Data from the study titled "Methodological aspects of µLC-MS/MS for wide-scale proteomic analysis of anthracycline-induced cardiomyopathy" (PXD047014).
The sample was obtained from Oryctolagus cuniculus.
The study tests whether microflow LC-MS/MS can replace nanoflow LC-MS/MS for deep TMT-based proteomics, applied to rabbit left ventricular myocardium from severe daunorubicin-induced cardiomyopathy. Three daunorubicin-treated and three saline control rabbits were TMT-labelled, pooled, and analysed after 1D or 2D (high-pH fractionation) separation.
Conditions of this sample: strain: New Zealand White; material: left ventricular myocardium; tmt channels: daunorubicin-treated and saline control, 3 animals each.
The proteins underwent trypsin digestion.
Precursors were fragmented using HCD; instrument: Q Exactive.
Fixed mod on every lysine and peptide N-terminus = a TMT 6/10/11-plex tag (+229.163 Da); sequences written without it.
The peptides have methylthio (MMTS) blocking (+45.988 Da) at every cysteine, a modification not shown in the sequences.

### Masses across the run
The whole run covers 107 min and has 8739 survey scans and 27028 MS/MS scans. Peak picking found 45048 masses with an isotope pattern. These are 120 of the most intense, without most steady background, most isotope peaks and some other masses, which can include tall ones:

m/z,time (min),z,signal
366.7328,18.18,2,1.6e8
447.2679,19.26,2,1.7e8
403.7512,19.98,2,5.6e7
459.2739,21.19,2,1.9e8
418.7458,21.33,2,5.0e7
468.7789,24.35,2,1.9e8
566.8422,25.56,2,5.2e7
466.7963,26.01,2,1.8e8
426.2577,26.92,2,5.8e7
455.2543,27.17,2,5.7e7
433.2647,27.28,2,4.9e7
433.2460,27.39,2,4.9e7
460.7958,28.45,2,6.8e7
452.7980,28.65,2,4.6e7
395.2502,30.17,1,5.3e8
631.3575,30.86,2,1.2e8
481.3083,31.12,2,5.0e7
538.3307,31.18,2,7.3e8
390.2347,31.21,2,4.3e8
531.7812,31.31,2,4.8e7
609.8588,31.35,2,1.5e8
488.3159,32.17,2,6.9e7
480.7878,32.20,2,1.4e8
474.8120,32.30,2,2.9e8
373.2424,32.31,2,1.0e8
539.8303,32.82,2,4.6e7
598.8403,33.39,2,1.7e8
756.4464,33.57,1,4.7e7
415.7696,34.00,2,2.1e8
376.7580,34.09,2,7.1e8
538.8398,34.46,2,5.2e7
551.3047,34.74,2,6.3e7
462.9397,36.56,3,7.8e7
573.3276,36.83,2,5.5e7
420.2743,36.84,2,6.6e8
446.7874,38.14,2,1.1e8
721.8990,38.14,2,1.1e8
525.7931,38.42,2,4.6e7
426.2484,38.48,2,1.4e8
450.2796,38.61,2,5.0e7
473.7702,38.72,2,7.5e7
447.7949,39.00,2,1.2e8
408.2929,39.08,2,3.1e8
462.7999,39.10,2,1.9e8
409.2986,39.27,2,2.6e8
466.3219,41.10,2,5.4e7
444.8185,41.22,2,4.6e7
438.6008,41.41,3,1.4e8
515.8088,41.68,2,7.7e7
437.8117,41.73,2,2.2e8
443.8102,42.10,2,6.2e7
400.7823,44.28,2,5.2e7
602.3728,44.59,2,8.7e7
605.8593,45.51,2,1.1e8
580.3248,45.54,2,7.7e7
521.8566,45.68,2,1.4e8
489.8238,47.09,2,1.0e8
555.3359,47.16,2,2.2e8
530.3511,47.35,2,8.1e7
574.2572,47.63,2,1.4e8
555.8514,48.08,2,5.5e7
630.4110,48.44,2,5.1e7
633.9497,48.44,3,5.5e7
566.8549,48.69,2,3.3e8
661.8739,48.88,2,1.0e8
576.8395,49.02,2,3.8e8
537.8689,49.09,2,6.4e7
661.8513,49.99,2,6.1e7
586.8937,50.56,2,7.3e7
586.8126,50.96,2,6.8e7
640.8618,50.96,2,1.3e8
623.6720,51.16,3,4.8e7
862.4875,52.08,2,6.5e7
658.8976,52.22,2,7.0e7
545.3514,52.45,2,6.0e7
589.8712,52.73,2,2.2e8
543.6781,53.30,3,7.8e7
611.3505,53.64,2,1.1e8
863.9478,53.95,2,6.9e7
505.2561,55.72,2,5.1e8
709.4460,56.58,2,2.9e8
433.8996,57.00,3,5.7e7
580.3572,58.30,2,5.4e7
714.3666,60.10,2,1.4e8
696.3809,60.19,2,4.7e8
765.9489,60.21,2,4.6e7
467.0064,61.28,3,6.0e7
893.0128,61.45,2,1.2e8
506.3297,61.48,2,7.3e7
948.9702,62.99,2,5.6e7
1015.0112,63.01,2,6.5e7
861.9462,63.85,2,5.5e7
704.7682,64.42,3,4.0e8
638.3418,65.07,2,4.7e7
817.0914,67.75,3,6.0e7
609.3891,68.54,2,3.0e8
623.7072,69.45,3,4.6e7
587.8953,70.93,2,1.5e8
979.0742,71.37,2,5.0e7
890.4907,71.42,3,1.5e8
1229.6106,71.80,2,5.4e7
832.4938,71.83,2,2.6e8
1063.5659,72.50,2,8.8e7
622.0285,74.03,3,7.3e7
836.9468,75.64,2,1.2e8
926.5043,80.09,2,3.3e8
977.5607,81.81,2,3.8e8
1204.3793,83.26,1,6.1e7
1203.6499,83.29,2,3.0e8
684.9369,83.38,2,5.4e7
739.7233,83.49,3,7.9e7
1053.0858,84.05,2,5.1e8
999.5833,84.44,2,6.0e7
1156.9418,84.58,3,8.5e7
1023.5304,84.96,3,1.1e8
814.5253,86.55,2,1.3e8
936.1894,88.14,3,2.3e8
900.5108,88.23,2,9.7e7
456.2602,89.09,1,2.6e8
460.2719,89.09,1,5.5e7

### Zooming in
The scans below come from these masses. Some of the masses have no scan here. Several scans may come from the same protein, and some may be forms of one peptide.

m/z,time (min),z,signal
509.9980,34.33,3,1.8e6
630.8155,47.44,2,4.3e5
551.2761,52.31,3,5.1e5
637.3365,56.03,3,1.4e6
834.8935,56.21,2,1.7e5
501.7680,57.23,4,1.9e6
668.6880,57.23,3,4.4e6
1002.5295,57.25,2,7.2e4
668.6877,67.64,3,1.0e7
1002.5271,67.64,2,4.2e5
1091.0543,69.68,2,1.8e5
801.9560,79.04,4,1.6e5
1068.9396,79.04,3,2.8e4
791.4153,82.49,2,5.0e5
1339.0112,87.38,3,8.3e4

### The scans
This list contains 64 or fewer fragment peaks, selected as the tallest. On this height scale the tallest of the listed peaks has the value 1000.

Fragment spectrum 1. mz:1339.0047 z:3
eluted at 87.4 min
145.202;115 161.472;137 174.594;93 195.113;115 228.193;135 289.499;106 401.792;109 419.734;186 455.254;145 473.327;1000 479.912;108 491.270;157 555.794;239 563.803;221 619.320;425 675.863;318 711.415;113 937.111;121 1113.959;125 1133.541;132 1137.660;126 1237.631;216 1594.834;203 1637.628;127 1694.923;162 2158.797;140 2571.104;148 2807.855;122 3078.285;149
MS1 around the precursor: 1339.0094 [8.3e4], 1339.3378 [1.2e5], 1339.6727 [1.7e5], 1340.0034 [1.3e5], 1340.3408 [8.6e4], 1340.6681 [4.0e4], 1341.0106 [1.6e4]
Suggested sequence: EITHQAAEQLMLPPALGDLLMDEYMGSNEDPK
Probability: 0.60
Also possible: -
From: a variant or close relative of Carboxylic ester hydrolase (A0A5F9C0P4), if the peptide is right
Marked peaks: 195.113 -> int(PP) | 419.734 -> b5(2+) | 455.254 -> b6(2+) | 473.327 -> y2 | 619.320 -> b9(2+) | 675.863 -> b10(2+) | 1237.631 -> b9 | 1594.834 -> b12

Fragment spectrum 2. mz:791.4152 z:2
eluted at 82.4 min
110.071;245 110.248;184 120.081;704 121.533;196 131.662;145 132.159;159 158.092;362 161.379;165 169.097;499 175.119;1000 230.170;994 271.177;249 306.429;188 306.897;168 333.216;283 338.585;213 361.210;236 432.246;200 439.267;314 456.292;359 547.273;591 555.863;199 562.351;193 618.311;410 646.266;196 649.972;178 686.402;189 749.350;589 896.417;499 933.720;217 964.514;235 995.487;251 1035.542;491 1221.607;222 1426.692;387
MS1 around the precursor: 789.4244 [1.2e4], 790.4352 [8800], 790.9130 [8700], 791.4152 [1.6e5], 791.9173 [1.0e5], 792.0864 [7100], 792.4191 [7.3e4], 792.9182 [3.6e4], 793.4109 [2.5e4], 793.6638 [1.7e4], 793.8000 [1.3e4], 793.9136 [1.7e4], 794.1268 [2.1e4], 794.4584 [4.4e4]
Suggested sequence: MADAMFVMPALR
Probability: 0.99
Also possible: -
From: Carboxylic ester hydrolase (A0A5F9C0P4)
Marked peaks: 120.081 -> immonium F | 158.092 -> y1-NH3 | 169.097 -> int(PA) | 175.119 -> y1 | 230.170 -> intact tag | 271.177 -> y2-NH3 | 333.216 -> a1 | 361.210 -> b1 | 432.246 -> b2 | 439.267 -> y4-NH3 | 456.292 -> y4 | 547.273 -> b3 | 618.311 -> b4 | 686.402 -> y6 | 749.350 -> b5 | 896.417 -> b6 | 964.514 -> y8 | 995.487 -> b7 | 1035.542 -> y9 | 1221.607 -> y11

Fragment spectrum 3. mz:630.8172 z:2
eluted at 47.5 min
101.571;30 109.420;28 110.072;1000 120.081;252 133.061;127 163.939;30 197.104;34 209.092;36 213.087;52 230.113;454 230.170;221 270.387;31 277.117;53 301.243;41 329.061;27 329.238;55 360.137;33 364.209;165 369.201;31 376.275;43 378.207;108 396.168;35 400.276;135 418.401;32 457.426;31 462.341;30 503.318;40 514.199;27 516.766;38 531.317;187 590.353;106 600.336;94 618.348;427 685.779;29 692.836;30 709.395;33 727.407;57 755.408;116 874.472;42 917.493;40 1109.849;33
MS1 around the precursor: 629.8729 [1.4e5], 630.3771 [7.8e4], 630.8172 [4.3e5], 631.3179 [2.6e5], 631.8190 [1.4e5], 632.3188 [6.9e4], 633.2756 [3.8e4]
Suggested sequence: VAMSHFEPN
Probability: 0.99
Also possible: -
From: Aconitate hydratase, mitochondrial (ACO2, G1TUX2)
Marked peaks: 110.072 -> immonium H | 120.081 -> immonium F | 133.061 -> y1 | 213.087 -> y2-NH3 | 230.113 -> y2 | 230.170 -> intact tag | 277.117 -> int(FE) | 301.243 -> a1 | 329.238 -> b1 | 369.201 -> b5-H2O(2+) | 378.207 -> b5(2+) | 400.276 -> b2 | 503.318 -> a3 | 531.317 -> b3 | 590.353 -> a4 | 600.336 -> b4-H2O | 618.348 -> b4 | 727.407 -> a5 | 755.408 -> b5

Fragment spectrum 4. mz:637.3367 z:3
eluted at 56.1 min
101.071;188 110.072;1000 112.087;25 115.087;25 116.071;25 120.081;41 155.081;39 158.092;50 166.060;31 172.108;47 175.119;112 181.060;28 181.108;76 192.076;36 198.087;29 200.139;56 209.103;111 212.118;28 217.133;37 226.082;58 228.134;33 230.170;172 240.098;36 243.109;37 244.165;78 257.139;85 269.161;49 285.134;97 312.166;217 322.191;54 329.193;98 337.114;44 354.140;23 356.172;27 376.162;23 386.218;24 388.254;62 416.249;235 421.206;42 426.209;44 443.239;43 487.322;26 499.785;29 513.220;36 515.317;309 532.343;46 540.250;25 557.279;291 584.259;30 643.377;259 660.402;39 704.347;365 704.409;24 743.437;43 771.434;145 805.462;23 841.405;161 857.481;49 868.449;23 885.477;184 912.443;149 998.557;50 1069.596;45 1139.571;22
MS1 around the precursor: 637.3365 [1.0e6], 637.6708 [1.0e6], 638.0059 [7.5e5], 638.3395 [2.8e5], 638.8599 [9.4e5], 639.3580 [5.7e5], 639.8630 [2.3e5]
Suggested sequence: WVQQNIAHFGGNPGR
Probability: 0.99
Also possible: -
From: Carboxylic ester hydrolase (A0A5F9C0P4)
Marked peaks: 101.071 -> immonium Q | 110.072 -> immonium H | 112.087 -> immonium R-NH3 | 120.081 -> immonium F | 155.081 -> int(PG) | 158.092 -> y1-NH3 | 175.119 -> y1 | 181.108 -> int(AH-CO) | 200.139 -> int(VQ-CO) | 209.103 -> int(AH) | 228.134 -> int(VQ) | 230.170 -> intact tag | 243.109 -> int(QN) | 257.139 -> int(HF-CO) | 285.134 -> int(HF) | 312.166 -> y3-NH3 | 329.193 -> y3 | 356.172 -> int(AHF) | 376.162 -> int(FGGN) | 388.254 -> a1 | 416.249 -> b1 | 421.206 -> y8(2+) | 426.209 -> y4-NH3 | 443.239 -> y4 | 487.322 -> a2 | 515.317 -> b2 | 540.250 -> y6-NH3 | 557.279 -> y6 | 643.377 -> b3 | 704.347 -> y7 | 743.437 -> a4 | 771.434 -> b4 | 841.405 -> y8 | 857.481 -> a5 | 868.449 -> b14(2+) | 885.477 -> b5 | 912.443 -> y9 | 998.557 -> b6 | 1069.596 -> b7 | 1139.571 -> y11

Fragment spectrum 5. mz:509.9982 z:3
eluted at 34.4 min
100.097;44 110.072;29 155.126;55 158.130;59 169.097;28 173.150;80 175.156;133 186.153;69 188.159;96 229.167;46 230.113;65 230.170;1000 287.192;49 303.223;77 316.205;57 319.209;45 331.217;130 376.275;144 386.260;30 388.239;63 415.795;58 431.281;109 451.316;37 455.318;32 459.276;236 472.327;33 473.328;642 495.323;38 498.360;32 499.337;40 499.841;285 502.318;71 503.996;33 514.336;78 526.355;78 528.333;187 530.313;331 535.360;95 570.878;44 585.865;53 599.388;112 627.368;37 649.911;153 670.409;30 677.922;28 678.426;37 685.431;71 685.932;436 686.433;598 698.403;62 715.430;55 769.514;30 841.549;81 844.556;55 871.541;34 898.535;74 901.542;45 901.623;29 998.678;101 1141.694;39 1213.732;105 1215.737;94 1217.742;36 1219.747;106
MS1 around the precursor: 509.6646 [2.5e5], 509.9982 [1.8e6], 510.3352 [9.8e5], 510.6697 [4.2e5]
Suggested sequence: TGAAPAKPK
Probability: 0.99
Also possible: -
From: Dihydrolipoyllysine-residue succinyltransferase component of 2-oxoglutarate dehydrogenase complex, mitochondrial (DLST, G1T9T5)
Marked peaks: 230.170 -> intact tag | 303.223 -> a1 | 331.217 -> b1 | 376.275 -> y1 | 388.239 -> b2 | 415.795 -> y3(2+) | 431.281 -> a3 | 451.316 -> y4(2+) | 455.318 -> y2-H2O | 459.276 -> b3 | 473.328 -> y2 | 499.841 -> y5(2+) | 502.318 -> a4 | 503.996 -> prec-H2O(3+) | 526.355 -> int(PAK) | 528.333 -> b7(2+) | 530.313 -> b4 | 535.360 -> y6(2+) | 570.878 -> y7(2+) | 599.388 -> y8(2+) | 627.368 -> b5 | 670.409 -> a6 | 698.403 -> b6 | 901.623 -> y4 | 998.678 -> y5

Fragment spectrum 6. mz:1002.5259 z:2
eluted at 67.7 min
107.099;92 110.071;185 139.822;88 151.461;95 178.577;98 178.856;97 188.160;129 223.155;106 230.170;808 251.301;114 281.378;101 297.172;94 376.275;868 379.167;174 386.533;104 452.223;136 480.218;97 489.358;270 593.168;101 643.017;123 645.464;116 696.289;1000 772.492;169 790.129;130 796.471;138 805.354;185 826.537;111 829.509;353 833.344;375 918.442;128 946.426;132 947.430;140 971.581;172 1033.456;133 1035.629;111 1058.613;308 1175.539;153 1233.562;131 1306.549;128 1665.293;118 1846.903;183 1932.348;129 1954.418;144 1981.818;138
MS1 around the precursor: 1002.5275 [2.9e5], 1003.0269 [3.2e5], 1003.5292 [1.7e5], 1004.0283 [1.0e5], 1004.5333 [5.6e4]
Suggested sequence: CTTDHISAAGPWLK
Probability: 0.99
Also possible: -
From: Aconitate hydratase, mitochondrial (ACO2, G1TUX2)
Marked peaks: 110.071 -> immonium H | 230.170 -> intact tag | 376.275 -> y1 | 379.167 -> b1 | 452.223 -> a2 | 480.218 -> b2 | 489.358 -> y2 | 696.289 -> b4 | 772.492 -> y4 | 805.354 -> a5 | 829.509 -> y5 | 833.344 -> b5 | 946.426 -> b6 | 947.430 -> b6 M+1 | 971.581 -> y7 | 1033.456 -> b7 | 1058.613 -> y8 | 1175.539 -> b9

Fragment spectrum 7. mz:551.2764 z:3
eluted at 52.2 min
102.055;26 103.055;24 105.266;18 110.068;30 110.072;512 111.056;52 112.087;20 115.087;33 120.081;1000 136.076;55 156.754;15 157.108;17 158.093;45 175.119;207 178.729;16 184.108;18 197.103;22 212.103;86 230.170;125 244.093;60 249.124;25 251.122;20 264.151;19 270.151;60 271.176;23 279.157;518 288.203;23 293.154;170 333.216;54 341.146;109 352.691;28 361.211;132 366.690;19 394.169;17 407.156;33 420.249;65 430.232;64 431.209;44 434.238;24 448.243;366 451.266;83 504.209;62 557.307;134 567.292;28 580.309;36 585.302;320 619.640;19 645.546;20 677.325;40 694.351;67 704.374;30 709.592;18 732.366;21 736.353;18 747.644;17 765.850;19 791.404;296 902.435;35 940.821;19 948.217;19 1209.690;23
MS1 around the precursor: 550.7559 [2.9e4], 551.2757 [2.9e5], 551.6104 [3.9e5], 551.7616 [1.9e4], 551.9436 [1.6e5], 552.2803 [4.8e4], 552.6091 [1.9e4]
Suggested sequence: MSHFEPNEYIR
Probability: 0.99
Also possible: -
From: Aconitate hydratase, mitochondrial (ACO2, G1TUX2)
Marked peaks: 102.055 -> immonium E | 110.072 -> immonium H | 112.087 -> immonium R-NH3 | 120.081 -> immonium F | 136.076 -> immonium Y | 157.108 -> y1-H2O | 158.093 -> y1-NH3 | 175.119 -> y1 | 184.108 -> int(PN-CO) | 212.103 -> int(PN) | 230.170 -> intact tag | 244.093 -> int(NE) | 271.176 -> y2-NH3 | 288.203 -> y2 | 293.154 -> b3(2+) | 333.216 -> a1 | 341.146 -> int(EPN) | 361.211 -> b1 | 366.690 -> b4(2+) | 407.156 -> int(NEY) | 420.249 -> a2 | 430.232 -> b2-H2O | 431.209 -> b5(2+) | 434.238 -> y3-NH3 | 448.243 -> b2 | 451.266 -> y3 | 504.209 -> int(PNEY) | 557.307 -> a3 | 567.292 -> b3-H2O | 580.309 -> y4 | 585.302 -> b3 | 677.325 -> y5-NH3 | 694.351 -> y5 | 704.374 -> a4 | 732.366 -> b4 | 791.404 -> y6 | 902.435 -> y7-H2O

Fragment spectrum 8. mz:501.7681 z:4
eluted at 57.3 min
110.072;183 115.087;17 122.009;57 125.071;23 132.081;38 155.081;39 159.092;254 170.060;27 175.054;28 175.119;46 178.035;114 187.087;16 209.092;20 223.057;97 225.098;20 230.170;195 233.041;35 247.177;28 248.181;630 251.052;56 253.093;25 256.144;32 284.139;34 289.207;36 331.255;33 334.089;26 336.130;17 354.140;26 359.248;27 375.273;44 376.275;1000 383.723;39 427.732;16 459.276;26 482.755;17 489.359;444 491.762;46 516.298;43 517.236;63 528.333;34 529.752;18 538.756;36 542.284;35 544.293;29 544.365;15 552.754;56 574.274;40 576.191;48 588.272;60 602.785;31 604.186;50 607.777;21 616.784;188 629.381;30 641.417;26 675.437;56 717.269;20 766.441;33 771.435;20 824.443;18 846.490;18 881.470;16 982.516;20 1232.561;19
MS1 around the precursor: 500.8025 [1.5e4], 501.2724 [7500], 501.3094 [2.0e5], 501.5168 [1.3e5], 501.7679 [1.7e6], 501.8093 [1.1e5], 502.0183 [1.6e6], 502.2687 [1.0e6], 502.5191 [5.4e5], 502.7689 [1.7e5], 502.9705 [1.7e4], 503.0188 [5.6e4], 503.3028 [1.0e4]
Suggested sequence: CTTDHISAAGPWLK
Probability: 0.99
Also possible: -
From: Aconitate hydratase, mitochondrial (ACO2, G1TUX2)
Marked peaks: 110.072 -> immonium H | 155.081 -> int(GP) | 159.092 -> immonium W | 225.098 -> int(DH-CO) | 230.170 -> intact tag | 253.093 -> int(DH) | 256.144 -> int(PW-CO) | 284.139 -> int(PW) | 336.130 -> int(TDH-H2O) | 354.140 -> int(TDH) | 359.248 -> y1-NH3 | 376.275 -> y1 | 489.359 -> y2 | 517.236 -> b7(2+) | 552.754 -> b8(2+) | 588.272 -> b9(2+) | 607.777 -> b10-H2O(2+) | 616.784 -> b10(2+) | 675.437 -> y3 | 1232.561 -> b10

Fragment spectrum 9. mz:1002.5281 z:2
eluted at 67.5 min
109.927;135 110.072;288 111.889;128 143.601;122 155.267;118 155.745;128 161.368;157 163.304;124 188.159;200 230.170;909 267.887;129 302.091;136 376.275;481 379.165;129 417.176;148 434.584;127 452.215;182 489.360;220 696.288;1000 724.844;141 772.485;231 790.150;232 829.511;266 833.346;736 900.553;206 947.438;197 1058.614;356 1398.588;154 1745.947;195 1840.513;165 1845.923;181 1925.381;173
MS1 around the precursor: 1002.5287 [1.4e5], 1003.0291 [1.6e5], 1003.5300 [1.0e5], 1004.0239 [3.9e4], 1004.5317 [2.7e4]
The same precursor as scan 6 and at about the same time. Shared peaks include scan 6's b1, b4, b5, y1, y2, y4, y5 and y8.
Suggested sequence: CTTDHISAAGPWLK
Probability: 0.99
Also possible: -
From: Aconitate hydratase, mitochondrial (ACO2, G1TUX2)
Marked peaks: 110.072 -> immonium H | 230.170 -> intact tag | 376.275 -> y1 | 379.165 -> b1 | 452.215 -> a2 | 489.360 -> y2 | 696.288 -> b4 | 772.485 -> y4 | 829.511 -> y5 | 833.346 -> b5 | 900.553 -> y6 | 1058.614 -> y8

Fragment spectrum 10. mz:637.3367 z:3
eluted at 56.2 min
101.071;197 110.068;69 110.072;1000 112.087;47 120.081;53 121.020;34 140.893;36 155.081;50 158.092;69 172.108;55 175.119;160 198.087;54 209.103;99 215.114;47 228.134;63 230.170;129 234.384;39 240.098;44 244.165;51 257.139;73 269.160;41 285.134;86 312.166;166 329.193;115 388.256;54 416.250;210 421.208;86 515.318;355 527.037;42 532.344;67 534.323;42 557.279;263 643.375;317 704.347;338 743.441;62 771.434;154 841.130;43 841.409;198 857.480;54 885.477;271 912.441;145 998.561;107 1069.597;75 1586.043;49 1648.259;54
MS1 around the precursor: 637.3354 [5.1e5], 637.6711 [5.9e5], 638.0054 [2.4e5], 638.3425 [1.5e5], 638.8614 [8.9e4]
The same precursor as scan 4 and at about the same time. Recurring here: that scan's b7, y1, y3, y6, y7, y8, y8(2+) and y9.
Suggested sequence: WVQQNIAHFGGNPGR
Probability: 0.99
Also possible: -
From: Carboxylic ester hydrolase (A0A5F9C0P4)
Marked peaks: 101.071 -> immonium Q | 110.072 -> immonium H | 112.087 -> immonium R-NH3 | 120.081 -> immonium F | 155.081 -> int(PG) | 158.092 -> y1-NH3 | 175.119 -> y1 | 209.103 -> int(AH) | 215.114 -> y2-NH3 | 228.134 -> int(VQ) | 230.170 -> intact tag | 257.139 -> int(HF-CO) | 285.134 -> int(HF) | 312.166 -> y3-NH3 | 329.193 -> y3 | 388.256 -> a1 | 416.250 -> b1 | 421.208 -> y8(2+) | 515.318 -> b2 | 557.279 -> y6 | 643.375 -> b3 | 704.347 -> y7 | 743.441 -> a4 | 771.434 -> b4 | 841.409 -> y8 | 857.480 -> a5 | 885.477 -> b5 | 912.441 -> y9 | 998.561 -> b6 | 1069.597 -> b7

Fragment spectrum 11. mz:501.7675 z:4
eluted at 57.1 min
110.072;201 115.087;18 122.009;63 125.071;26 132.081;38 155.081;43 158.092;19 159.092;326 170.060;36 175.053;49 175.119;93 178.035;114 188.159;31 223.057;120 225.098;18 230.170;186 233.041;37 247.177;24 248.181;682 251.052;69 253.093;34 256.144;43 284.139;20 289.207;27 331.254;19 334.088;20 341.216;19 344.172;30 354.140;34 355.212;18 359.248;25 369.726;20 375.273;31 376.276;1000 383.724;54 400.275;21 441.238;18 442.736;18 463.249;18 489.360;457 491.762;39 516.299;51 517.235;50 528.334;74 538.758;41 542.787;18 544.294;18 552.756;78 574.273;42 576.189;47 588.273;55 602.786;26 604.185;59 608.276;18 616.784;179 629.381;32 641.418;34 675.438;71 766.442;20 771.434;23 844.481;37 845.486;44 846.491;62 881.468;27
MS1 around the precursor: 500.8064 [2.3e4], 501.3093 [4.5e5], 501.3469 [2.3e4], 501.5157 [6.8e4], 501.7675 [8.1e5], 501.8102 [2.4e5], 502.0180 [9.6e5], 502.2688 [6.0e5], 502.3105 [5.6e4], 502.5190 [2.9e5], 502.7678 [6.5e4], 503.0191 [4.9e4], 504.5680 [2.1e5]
The same precursor as scan 8 and at about the same time. Shared peaks include scan 8's b7(2+), b8(2+), b9(2+), b10(2+), y1, y2 and y3.
Suggested sequence: CTTDHISAAGPWLK
Probability: 0.99
Also possible: -
From: Aconitate hydratase, mitochondrial (ACO2, G1TUX2)
Marked peaks: 110.072 -> immonium H | 155.081 -> int(GP) | 159.092 -> immonium W | 225.098 -> int(DH-CO) | 230.170 -> intact tag | 253.093 -> int(DH) | 256.144 -> int(PW-CO) | 284.139 -> int(PW) | 354.140 -> int(TDH) | 359.248 -> y1-NH3 | 376.276 -> y1 | 489.360 -> y2 | 517.235 -> b7(2+) | 552.756 -> b8(2+) | 588.273 -> b9(2+) | 616.784 -> b10(2+) | 675.438 -> y3

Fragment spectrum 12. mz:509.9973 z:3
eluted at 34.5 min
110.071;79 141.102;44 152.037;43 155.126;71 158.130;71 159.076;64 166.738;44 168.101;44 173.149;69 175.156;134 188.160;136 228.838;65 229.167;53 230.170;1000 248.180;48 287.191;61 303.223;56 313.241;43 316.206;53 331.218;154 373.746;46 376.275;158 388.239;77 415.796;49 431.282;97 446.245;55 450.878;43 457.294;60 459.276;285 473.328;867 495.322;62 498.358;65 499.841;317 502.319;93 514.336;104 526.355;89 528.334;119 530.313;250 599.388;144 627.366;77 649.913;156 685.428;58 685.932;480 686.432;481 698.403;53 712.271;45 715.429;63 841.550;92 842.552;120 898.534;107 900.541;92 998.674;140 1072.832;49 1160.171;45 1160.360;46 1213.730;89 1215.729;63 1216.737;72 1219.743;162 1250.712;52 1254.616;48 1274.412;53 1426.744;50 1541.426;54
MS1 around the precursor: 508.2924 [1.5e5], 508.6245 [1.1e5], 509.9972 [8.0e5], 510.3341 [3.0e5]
Same precursor as scan 5 and at about the same time. Shared peaks include that scan's b6, b7(2+), y1, y2, y3(2+), y5, y5(2+) and y8(2+).
Suggested sequence: TGAAPAKPK
Probability: 0.99
Also possible: -
From: Dihydrolipoyllysine-residue succinyltransferase component of 2-oxoglutarate dehydrogenase complex, mitochondrial (DLST, G1T9T5)
Marked peaks: 230.170 -> intact tag | 303.223 -> a1 | 331.218 -> b1 | 376.275 -> y1 | 388.239 -> b2 | 415.796 -> y3(2+) | 431.282 -> a3 | 459.276 -> b3 | 473.328 -> y2 | 499.841 -> y5(2+) | 502.319 -> a4 | 526.355 -> int(PAK) | 528.334 -> b7(2+) | 530.313 -> b4 | 599.388 -> y8(2+) | 627.366 -> b5 | 698.403 -> b6 | 998.674 -> y5

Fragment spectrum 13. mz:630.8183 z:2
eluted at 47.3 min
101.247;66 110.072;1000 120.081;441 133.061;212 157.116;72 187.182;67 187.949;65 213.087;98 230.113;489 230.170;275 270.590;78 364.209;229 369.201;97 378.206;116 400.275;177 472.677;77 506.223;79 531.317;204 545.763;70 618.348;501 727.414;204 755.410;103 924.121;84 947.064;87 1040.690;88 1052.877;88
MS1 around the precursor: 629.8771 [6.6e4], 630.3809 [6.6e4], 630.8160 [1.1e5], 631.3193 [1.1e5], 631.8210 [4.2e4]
Same precursor as scan 3 and at about the same time. The peaks in common include scan 3's b2, b3, b4, b5, b5(2+), y1 and y2.
Suggested sequence: VAMSHFEPN
Probability: 0.99
Also possible: -
From: Aconitate hydratase, mitochondrial (ACO2, G1TUX2)
Marked peaks: 110.072 -> immonium H | 120.081 -> immonium F | 133.061 -> y1 | 213.087 -> y2-NH3 | 230.113 -> y2 | 230.170 -> intact tag | 369.201 -> b5-H2O(2+) | 378.206 -> b5(2+) | 400.275 -> b2 | 506.223 -> y4 | 531.317 -> b3 | 618.348 -> b4 | 727.414 -> a5 | 755.410 -> b5

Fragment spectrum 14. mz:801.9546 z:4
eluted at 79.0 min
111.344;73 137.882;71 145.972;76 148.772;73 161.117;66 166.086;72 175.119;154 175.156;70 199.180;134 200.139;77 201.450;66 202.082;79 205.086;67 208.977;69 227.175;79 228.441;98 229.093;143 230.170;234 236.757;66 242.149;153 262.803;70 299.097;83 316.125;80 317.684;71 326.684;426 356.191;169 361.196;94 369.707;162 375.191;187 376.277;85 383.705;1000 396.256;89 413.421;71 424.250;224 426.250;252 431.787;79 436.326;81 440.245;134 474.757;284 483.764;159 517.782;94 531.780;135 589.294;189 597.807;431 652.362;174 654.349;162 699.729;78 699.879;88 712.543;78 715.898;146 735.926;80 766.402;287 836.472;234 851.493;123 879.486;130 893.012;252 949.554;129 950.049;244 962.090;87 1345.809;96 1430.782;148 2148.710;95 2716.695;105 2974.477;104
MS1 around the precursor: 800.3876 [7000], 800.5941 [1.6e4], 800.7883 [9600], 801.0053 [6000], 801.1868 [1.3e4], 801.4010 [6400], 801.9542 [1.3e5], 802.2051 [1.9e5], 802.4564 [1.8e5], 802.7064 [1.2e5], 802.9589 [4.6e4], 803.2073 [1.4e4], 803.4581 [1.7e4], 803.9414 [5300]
Suggested sequence: GHLDNISNNLLIGAINIENGKANSVR
Probability: 0.90
Also possible: -
From: Aconitate hydratase, mitochondrial (ACO2, G1TUX2)
Marked peaks: 175.119 -> y1 | 199.180 -> int(LL-CO) | 202.082 -> int(SN) | 227.175 -> int(LL) | 229.093 -> int(NN) | 230.170 -> intact tag | 242.149 -> int(IGA) | 316.125 -> int(SNN) | 326.684 -> b4(2+) | 356.191 -> int(GAIN) | 375.191 -> b5-NH3(2+) | 383.705 -> b5(2+) | 396.256 -> a2 | 424.250 -> b2 | 440.245 -> b6(2+) | 474.757 -> b7-H2O(2+) | 483.764 -> b7(2+) | 531.780 -> b8-H2O(2+) | 589.294 -> b9-NH3(2+) | 597.807 -> b9(2+) | 652.362 -> b4 | 654.349 -> b10(2+) | 715.898 -> y11(2+) | 766.402 -> b5 | 836.472 -> y14(2+) | 851.493 -> a6 | 879.486 -> b6 | 893.012 -> y15(2+) | 949.554 -> y16(2+) | 950.049 -> y16(2+) M+1 | 1430.782 -> y11

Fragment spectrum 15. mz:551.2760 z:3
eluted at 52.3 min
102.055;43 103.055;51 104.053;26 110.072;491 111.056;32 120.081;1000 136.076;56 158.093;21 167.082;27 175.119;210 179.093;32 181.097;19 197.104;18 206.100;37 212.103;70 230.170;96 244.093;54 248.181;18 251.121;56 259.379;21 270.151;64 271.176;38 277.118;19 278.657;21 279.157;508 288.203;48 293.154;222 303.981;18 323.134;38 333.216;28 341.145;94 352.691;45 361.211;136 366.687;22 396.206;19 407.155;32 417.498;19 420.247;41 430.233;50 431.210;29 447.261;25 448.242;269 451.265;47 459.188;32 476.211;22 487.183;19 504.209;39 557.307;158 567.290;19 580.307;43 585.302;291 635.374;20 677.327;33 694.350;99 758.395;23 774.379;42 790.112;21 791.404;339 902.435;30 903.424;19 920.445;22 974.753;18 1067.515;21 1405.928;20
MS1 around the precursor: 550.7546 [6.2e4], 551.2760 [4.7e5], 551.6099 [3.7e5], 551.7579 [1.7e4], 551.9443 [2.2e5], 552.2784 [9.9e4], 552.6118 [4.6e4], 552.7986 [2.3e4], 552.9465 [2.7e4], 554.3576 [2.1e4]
Same precursor as scan 7 and at about the same time. Shared peaks include that scan's b4(2+), b5(2+), y1, y2, y3, y4, y5 and y6.
Suggested sequence: MSHFEPNEYIR
Probability: 0.99
Also possible: -
From: Aconitate hydratase, mitochondrial (ACO2, G1TUX2)
Marked peaks: 102.055 -> immonium E | 104.053 -> immonium M | 110.072 -> immonium H | 120.081 -> immonium F | 136.076 -> immonium Y | 158.093 -> y1-NH3 | 175.119 -> y1 | 212.103 -> int(PN) | 230.170 -> intact tag | 244.093 -> int(NE) | 271.176 -> y2-NH3 | 277.118 -> int(FE) | 288.203 -> y2 | 293.154 -> b3(2+) | 323.134 -> int(EPN-H2O) | 333.216 -> a1 | 341.145 -> int(EPN) | 361.211 -> b1 | 366.687 -> b4(2+) | 396.206 -> y6(2+) | 407.155 -> int(NEY) | 420.247 -> a2 | 430.233 -> b2-H2O | 431.210 -> b5(2+) | 448.242 -> b2 | 451.265 -> y3 | 504.209 -> int(PNEY) | 557.307 -> a3 | 567.290 -> b3-H2O | 580.307 -> y4 | 585.302 -> b3 | 677.327 -> y5-NH3 | 694.350 -> y5 | 774.379 -> y6-NH3 | 791.404 -> y6 | 902.435 -> y7-H2O | 903.424 -> y7-NH3 | 920.445 -> y7 | 1067.515 -> y8

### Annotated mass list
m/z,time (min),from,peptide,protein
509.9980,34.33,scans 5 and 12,TGAAPAKPK,DLST
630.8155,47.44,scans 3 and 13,VAMSHFEPN,ACO2
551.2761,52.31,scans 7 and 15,MSHFEPNEYIR,ACO2
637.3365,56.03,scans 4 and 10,WVQQNIAHFGGNPGR,Carboxylic ester hydrolase (A0A5F9C0P4)
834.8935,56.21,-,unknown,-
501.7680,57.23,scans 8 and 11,CTTDHISAAGPWLK,ACO2
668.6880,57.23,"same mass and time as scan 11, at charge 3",CTTDHISAAGPWLK,ACO2
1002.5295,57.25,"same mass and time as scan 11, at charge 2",CTTDHISAAGPWLK,ACO2
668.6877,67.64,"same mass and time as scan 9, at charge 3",CTTDHISAAGPWLK,ACO2
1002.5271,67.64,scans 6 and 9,CTTDHISAAGPWLK,ACO2
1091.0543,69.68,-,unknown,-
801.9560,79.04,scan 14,GHLDNISNNLLIGAINIENGKANSVR,ACO2
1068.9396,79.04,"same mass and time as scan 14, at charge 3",GHLDNISNNLLIGAINIENGKANSVR,ACO2
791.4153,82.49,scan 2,MADAMFVMPALR,Carboxylic ester hydrolase (A0A5F9C0P4)
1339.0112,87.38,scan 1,EITHQAAEQLMLPPALGDLLMDEYMGSNEDPK (uncertain),"a variant or close relative of Carboxylic ester hydrolase (A0A5F9C0P4), if the peptide is right"

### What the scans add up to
- Scans 2, 4 and 10: 2 peptides of Carboxylic ester hydrolase (A0A5F9C0P4). These scans cover residues 207-221 and 411-422 of its 563 residues. Scan 1 may belong here too.
- Scans 3, 6, 7, 8, 9, 11, 13, 14 and 15: 4 peptides of Aconitate hydratase, mitochondrial (ACO2, G1TUX2). These scans cover residues 50-62, 610-623 and 626-651 of its 798 residues.